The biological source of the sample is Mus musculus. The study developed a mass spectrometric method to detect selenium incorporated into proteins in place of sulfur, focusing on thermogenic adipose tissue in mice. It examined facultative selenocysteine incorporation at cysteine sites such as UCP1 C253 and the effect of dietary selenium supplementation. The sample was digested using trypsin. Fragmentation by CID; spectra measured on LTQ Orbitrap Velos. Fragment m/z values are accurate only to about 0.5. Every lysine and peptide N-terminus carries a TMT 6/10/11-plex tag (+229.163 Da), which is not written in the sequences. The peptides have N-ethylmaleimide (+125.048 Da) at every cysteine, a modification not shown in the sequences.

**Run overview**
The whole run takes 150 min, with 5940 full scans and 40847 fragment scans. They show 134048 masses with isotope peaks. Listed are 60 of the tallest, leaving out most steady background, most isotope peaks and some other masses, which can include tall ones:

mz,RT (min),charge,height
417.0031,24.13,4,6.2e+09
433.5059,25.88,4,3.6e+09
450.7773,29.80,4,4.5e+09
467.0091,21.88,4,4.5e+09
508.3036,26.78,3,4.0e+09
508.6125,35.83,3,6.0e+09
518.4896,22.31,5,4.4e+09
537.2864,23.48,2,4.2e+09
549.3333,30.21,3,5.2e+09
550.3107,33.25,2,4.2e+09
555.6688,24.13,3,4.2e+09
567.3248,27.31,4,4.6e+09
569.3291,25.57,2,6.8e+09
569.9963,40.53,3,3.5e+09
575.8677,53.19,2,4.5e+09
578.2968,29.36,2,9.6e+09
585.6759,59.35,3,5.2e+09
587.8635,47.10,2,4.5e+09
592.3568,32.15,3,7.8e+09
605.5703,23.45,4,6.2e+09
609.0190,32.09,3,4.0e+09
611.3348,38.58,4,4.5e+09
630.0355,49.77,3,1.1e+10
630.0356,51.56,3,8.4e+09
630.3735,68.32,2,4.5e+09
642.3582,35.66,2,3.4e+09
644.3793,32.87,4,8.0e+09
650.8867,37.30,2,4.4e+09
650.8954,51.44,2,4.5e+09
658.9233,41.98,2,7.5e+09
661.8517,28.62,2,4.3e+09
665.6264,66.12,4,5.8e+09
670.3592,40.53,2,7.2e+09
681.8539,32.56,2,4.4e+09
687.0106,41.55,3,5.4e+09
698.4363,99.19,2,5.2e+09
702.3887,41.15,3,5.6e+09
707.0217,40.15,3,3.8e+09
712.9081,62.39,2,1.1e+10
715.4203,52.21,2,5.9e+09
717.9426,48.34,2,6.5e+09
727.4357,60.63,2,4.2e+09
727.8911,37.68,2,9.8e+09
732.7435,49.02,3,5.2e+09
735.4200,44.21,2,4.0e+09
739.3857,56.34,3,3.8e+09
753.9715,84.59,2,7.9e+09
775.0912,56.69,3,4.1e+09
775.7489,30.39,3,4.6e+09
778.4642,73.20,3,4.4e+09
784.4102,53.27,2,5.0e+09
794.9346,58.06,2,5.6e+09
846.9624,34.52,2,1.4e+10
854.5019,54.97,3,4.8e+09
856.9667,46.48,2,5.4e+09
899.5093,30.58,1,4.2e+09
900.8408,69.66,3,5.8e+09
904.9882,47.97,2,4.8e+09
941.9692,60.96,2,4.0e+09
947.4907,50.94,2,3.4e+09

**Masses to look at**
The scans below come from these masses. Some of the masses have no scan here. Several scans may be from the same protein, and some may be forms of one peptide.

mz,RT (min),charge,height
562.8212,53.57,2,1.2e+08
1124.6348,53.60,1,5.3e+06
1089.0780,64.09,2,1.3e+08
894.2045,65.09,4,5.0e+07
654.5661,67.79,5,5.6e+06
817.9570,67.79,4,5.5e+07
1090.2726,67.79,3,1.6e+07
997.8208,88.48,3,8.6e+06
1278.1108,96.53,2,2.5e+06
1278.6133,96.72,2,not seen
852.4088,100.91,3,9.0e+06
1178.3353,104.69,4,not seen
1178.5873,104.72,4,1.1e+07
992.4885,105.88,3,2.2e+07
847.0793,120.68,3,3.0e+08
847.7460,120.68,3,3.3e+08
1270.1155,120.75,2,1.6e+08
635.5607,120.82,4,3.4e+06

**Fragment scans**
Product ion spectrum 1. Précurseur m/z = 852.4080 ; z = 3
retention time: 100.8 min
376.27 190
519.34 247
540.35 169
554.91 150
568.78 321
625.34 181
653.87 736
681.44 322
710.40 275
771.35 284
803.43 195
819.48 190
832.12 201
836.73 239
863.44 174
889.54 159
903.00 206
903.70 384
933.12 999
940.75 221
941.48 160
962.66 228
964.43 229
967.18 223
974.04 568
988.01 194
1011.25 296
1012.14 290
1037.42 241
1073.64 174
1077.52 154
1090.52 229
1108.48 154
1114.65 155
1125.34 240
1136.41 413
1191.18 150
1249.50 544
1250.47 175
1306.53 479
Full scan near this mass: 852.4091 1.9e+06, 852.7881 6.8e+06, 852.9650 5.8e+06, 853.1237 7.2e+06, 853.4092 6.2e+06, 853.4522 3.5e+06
Peak assignments:
819.48 → y(7)
1306.53 → y(12)
653.87 → y(12)^2
710.40 → y(13)^2
941.48 → y(17)^2
1037.42 → b(6)
519.34 → b(6)^2
1136.41 → b(7)
568.78 → b(7)^2
1249.50 → b(8)
625.34 → b(8)^2
1125.34 → b(18)^2
1191.18 → b(19)^2
1108.48 → a(7)
1250.47 → b(8) isotope
Sequence: DCTEYAVLPM[Oxidation]DGATLAEVMR - high
From: Clustered mitochondria protein homolog (Cluh, Q5SW19)

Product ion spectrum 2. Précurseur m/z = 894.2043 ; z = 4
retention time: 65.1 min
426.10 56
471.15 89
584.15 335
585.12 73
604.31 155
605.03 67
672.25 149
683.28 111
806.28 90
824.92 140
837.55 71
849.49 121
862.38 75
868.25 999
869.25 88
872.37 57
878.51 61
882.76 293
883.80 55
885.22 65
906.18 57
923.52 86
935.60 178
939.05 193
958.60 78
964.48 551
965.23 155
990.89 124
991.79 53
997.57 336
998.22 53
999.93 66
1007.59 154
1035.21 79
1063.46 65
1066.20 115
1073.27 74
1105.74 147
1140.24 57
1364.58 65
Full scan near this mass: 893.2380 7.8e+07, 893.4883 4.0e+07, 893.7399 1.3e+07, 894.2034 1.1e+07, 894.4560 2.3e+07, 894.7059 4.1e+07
Peak assignments:
604.31 → y(2)
806.28 → y(4)
1063.46 → y(6)
824.92 → y(9)^2
939.05 → y(11)^2
1007.59 → y(12)^2
1105.74 → y(14)^2
1364.58 → b(9)
849.49 → b(12)^2
906.18 → b(13)^2
923.52 → b(19)^3
683.28 → b(3)-NH3
672.25 → a(3) or y(12)^3
882.76 → y(10)^2 or y(18)-NH3^3
990.89 → b(21)^3 or y(21)-H2O^3
Sequence: CQNLVSSDYPVHIDKVEEQSDCK - high
From: Protein ABHD18 (Abhd18, Q8C1A9)

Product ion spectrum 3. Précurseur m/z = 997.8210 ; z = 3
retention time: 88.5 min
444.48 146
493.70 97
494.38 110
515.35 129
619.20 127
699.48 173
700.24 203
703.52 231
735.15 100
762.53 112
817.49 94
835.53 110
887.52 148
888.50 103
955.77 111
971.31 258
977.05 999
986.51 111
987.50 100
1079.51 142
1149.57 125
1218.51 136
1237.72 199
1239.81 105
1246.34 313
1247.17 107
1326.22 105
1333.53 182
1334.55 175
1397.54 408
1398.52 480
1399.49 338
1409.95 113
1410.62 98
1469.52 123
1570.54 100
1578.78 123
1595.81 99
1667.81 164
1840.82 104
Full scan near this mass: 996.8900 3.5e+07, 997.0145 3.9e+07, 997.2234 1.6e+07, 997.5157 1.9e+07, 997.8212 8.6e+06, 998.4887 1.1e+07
Peak assignments:
835.53 → y(6)
1397.54 → y(11)
699.48 → y(11)^2
735.15 → y(12)^2
515.35 → b(3)
887.52 → b(6)
444.48 → b(6)^2
986.51 → b(7)
1149.57 → b(8)
762.53 → b(11)^2
1079.51 → b(17)^2
1218.51 → b(9)-H2O
888.50 → b(6) isotope
Sequence: IATPFQVYSWTAPQAEHAM[Oxidation]DCVR - high
From: Clustered mitochondria protein homolog (Cluh, Q5SW19)

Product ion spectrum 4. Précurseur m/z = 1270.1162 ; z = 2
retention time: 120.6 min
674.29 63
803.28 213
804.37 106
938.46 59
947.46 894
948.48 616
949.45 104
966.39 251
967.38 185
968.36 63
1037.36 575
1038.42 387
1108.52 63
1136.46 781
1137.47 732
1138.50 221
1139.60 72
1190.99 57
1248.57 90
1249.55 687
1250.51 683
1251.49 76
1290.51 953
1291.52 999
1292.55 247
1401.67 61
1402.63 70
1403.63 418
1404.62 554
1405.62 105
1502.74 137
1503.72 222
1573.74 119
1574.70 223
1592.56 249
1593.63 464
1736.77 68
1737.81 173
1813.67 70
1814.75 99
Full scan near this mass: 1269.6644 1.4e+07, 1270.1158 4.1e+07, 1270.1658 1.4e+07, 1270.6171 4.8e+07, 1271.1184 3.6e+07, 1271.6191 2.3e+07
Compared with scan 1, this peptide measures about 15.98 Da lighter. The peaks in common include that scan's b(6), b(7) and b(8). Shifted by that mass: that scan's y(12) to 1290.51.
Peak assignments:
947.46 → y(9)
1290.51 → y(12)
1403.63 → y(13)
1502.74 → y(14)
1573.74 → y(15)
1736.77 → y(16)
674.29 → b(3)
803.28 → b(4)
966.39 → b(5)
1037.36 → b(6)
1136.46 → b(7)
1249.55 → b(8)
1592.56 → b(11)
1574.70 → b(11)-H2O
938.46 → a(5)
1108.52 → a(7)
804.37 → b(4) isotope
948.48 → y(9) isotope
967.38 → b(5) isotope
1038.42 → b(6) isotope
Sequence: DCTEYAVLPMDGATLAEVMR - high
From: Clustered mitochondria protein homolog (Cluh, Q5SW19)

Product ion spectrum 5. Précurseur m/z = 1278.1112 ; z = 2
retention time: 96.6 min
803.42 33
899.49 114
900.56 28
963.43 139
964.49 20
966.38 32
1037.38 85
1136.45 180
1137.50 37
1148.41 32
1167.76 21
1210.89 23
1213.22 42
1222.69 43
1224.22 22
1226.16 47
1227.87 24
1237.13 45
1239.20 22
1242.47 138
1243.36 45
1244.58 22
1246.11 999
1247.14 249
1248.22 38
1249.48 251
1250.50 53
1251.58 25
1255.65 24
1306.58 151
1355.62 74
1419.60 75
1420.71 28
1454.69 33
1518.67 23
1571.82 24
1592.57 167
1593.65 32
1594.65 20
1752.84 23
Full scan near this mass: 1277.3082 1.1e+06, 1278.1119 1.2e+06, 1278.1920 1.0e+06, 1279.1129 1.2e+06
Same neutral mass as scan 1, in a different charge state, but 4 min earlier. A modification may sit on another residue here, which would move the fragments between the two sites. Shared peaks include scan 1's b(6), b(7), b(8) and y(12).
Peak assignments:
963.43 → y(9)
1306.58 → y(12)
1419.60 → y(13)
1518.67 → y(14)
1752.84 → y(16)
803.42 → b(4)
966.38 → b(5)
1037.38 → b(6)
1136.45 → b(7)
1249.48 → b(8)
1592.57 → b(11)
1571.82 → y(15)-H2O
964.49 → y(9) isotope
1137.50 → b(7) isotope
1250.50 → b(8) isotope
1420.71 → y(13) isotope
1593.65 → b(11) isotope
Sequence: DCTEYAVLPMDGATLAEVM[Oxidation]R - high
From: Clustered mitochondria protein homolog (Cluh, Q5SW19)

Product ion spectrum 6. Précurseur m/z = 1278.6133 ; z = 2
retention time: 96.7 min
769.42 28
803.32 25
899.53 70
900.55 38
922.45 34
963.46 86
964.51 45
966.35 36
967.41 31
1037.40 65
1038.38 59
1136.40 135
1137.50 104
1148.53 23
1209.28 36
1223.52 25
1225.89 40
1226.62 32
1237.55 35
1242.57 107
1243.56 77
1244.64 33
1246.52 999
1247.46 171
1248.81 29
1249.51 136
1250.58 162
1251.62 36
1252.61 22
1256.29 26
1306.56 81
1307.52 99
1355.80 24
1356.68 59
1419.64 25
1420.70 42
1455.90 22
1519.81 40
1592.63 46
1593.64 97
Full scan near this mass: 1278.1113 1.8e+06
Peak assignments:
963.46 → y(9)
1306.56 → y(12)
1419.64 → y(13)
803.32 → b(4)
966.35 → b(5)
1037.40 → b(6)
1136.40 → b(7)
1249.51 → b(8)
1592.63 → b(11)
964.51 → y(9) isotope
1137.50 → b(7) isotope
Sequence: DCTEYAVLPMDGATLAEVM[Oxidation]R at M+1 - high
From: Clustered mitochondria protein homolog (Cluh, Q5SW19)

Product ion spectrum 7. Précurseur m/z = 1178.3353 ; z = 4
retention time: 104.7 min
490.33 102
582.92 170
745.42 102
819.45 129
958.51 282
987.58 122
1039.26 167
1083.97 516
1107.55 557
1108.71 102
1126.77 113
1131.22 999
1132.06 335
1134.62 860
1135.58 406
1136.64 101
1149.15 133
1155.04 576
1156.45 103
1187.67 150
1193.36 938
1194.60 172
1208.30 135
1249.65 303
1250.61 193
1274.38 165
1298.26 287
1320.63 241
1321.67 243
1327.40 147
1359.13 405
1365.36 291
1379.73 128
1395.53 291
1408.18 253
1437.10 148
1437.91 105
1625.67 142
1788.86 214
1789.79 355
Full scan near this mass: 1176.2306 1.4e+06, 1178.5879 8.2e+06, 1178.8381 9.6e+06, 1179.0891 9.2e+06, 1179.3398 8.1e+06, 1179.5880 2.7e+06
Peak assignments:
490.33 → y(2)
819.45 → y(5)
1134.62 → y(8)
1249.65 → y(9)
1320.63 → y(10)
582.92 → b(9)^2
1126.77 → b(19)^2
1208.30 → b(20)^2
1437.10 → b(24)^2
958.51 → b(24)^3
987.58 → b(25)^3
1083.97 → b(28)^3
1107.55 → b(29)^3
1131.22 → b(30)^3
1155.04 → b(31)^3
1788.86 → b(32)^2
1193.36 → b(32)^3
1274.38 → b(34)^3
1298.26 → b(35)^3
1135.58 → y(8) isotope
1250.61 → y(9) isotope
Sequence: GGELPLRPDFFGPSQEHSAYQTIDSSSDAAADPFASLENK - high
From: Type-1 angiotensin II receptor-associated protein (Agtrap, Q9WVK0)

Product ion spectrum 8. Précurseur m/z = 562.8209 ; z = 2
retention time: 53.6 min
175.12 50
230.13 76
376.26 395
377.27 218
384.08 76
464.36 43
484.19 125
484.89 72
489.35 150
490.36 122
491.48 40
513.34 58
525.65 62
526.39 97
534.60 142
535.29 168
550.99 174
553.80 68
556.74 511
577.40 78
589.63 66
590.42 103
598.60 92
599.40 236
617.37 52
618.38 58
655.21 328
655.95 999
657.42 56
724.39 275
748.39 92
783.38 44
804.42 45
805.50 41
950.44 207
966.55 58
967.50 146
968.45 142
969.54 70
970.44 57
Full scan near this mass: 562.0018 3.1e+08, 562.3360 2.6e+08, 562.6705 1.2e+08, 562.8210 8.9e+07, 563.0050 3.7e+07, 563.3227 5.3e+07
Peak assignments:
175.12 → y(1)
748.39 → y(6)
377.27 → b(1)
464.36 → b(2)
577.40 → b(3)
724.39 → b(4)
950.44 → b(6)
384.08 → y(3)-NH3
804.42 → b(5)-NH3
553.80 → precursor-H2O^2
Sequence: FSLFPER - high
From: Integrin alpha-6 (Itga6, Q61739)

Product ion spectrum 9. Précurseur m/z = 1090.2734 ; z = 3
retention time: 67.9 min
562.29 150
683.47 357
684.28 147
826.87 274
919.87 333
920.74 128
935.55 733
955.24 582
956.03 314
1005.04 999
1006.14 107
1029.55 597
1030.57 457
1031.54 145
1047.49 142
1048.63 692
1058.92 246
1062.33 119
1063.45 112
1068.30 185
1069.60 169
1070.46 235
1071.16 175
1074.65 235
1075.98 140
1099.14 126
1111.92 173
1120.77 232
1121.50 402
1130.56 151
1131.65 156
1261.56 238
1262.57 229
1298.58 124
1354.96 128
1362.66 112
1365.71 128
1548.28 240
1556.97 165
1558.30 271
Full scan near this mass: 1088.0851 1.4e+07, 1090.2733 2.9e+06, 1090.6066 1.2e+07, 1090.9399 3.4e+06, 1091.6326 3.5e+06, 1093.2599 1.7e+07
Peak assignments:
562.29 → y(2)
1029.55 → y(6)
1130.56 → y(7)
1261.56 → y(8)
1365.71 → b(9)
826.87 → b(12)^2
919.87 → b(13)^2
955.24 → b(14)^2
1005.04 → b(15)^2
1070.46 → b(16)^2
1120.77 → b(17)^2
683.47 → b(9)^2 or b(2)-H2O
1030.57 → y(6) isotope
1262.57 → y(8) isotope
Sequence: KNRPPGAADNTAWAVMTPQELWK - high
From: Clustered mitochondria protein homolog (Cluh, Q5SW19)

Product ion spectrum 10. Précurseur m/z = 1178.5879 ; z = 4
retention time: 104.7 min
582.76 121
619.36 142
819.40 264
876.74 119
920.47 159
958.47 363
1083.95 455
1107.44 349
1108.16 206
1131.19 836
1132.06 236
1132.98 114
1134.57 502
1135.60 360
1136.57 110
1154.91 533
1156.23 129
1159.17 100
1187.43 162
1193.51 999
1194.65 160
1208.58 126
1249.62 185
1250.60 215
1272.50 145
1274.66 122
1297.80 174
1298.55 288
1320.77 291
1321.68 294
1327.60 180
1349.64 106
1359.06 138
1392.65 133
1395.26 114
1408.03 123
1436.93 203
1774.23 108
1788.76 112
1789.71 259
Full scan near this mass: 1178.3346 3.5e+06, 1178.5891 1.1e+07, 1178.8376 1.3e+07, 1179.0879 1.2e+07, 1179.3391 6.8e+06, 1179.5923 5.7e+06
Peak assignments:
619.36 → y(3)
819.40 → y(5)
1134.57 → y(8)
1249.62 → y(9)
1320.77 → y(10)
1774.23 → y(31)^2
582.76 → b(9)^2
1208.58 → b(20)^2
1272.50 → b(21)^2
1436.93 → b(24)^2
958.47 → b(24)^3
1107.44 → b(29)^3
1131.19 → b(30)^3
1154.91 → b(31)^3
1788.76 → b(32)^2
1135.60 → y(8) isotope
1321.68 → y(10) isotope
Sequence: GGELPLRPDFFGPSQEHSAYQTIDSSSDAAADPFASLENK at M+1 - high
From: Type-1 angiotensin II receptor-associated protein (Agtrap, Q9WVK0)

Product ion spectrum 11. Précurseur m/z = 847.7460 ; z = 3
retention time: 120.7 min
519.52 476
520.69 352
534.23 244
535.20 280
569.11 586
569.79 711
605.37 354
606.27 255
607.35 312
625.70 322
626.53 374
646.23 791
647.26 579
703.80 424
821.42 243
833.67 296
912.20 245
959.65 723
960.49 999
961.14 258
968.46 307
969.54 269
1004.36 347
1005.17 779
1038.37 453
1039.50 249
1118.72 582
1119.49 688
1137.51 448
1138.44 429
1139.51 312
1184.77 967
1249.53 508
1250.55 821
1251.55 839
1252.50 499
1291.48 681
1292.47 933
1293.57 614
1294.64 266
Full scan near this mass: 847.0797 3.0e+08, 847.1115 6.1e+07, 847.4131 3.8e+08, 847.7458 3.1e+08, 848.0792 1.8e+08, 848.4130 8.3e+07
Peak assignments:
534.23 → y(4)
605.37 → y(5)
1249.53 → b(8)
968.46 → b(15)^2
646.23 → a(3) or y(12)^2
Sequence: DCTEYAVLPMDGATLAEVMR at M+2 - low
From: Clustered mitochondria protein homolog (Cluh, Q5SW19), if the peptide is right

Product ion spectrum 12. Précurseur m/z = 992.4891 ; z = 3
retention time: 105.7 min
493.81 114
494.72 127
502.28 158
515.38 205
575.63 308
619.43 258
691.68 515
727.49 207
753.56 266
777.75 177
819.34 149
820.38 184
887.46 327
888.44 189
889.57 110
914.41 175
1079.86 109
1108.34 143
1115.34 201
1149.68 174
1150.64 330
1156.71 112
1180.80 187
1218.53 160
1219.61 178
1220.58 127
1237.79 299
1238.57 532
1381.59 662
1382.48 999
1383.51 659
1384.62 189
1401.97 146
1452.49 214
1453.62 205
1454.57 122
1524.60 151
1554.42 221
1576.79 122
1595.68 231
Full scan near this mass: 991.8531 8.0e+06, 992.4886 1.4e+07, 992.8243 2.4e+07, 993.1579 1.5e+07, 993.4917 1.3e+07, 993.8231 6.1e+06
Against scan 3, this peptide measures about 16.00 Da lighter. Shared peaks include scan 3's b(3), b(6) and b(8). Shifted by that mass, divided by the ion's charge: scan 3's y(6) to 819.34, y(11) to 1381.59, y(11)^2 to 691.68.
Peak assignments:
502.28 → y(3)
819.34 → y(6)
1381.59 → y(11)
691.68 → y(11)^2
1452.49 → y(12)
777.75 → y(13)^2
515.38 → b(3)
887.46 → b(6)
493.81 → b(7)^2
1149.68 → b(8)
575.63 → b(8)^2
1237.79 → b(20)^2
1218.53 → b(9)-H2O
1219.61 → b(9)-NH3
753.56 → b(11)-H2O^2
1576.79 → b(12)-H2O
888.44 → b(6) isotope
1220.58 → b(9)-NH3 isotope
1453.62 → y(12) isotope
Sequence: IATPFQVYSWTAPQAEHAMDCVR - high
From: Clustered mitochondria protein homolog (Cluh, Q5SW19)

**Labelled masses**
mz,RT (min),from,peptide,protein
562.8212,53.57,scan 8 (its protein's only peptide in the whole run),FSLFPER,Itga6 (rests on one peptide)
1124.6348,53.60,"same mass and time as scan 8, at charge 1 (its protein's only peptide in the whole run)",FSLFPER,Itga6 (rests on one peptide)
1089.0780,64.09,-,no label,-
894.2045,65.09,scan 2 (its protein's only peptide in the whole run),CQNLVSSDYPVHIDKVEEQSDCK,Abhd18 (rests on one peptide)
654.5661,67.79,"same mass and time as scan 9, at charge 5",KNRPPGAADNTAWAVMTPQELWK,Cluh
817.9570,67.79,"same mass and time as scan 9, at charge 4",KNRPPGAADNTAWAVMTPQELWK,Cluh
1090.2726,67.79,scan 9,KNRPPGAADNTAWAVMTPQELWK,Cluh
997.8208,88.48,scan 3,IATPFQVYSWTAPQAEHAM[Oxidation]DCVR,Cluh
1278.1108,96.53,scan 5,DCTEYAVLPMDGATLAEVM[Oxidation]R,Cluh
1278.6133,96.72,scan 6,DCTEYAVLPMDGATLAEVM[Oxidation]R at M+1,Cluh
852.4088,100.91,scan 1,DCTEYAVLPM[Oxidation]DGATLAEVMR,Cluh
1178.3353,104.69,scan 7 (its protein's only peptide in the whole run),GGELPLRPDFFGPSQEHSAYQTIDSSSDAAADPFASLENK,Agtrap (rests on one peptide)
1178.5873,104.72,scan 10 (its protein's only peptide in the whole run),GGELPLRPDFFGPSQEHSAYQTIDSSSDAAADPFASLENK at M+1,Agtrap (rests on one peptide)
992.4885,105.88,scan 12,IATPFQVYSWTAPQAEHAMDCVR,Cluh
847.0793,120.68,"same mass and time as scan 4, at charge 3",DCTEYAVLPMDGATLAEVMR,Cluh
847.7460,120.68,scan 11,DCTEYAVLPMDGATLAEVMR at M+2 (uncertain),"Cluh, if the peptide is right"
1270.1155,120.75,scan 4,DCTEYAVLPMDGATLAEVMR,Cluh
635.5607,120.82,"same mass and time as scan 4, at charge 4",DCTEYAVLPMDGATLAEVMR,Cluh

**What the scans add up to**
- Scans 1, 3, 4, 5, 6, 9 and 12: 3 peptides of Clustered mitochondria protein homolog (Cluh, Q5SW19). These scans cover residues 313-335, 763-782 and 876-898 of its 1315 residues. Scan 11 may belong here too.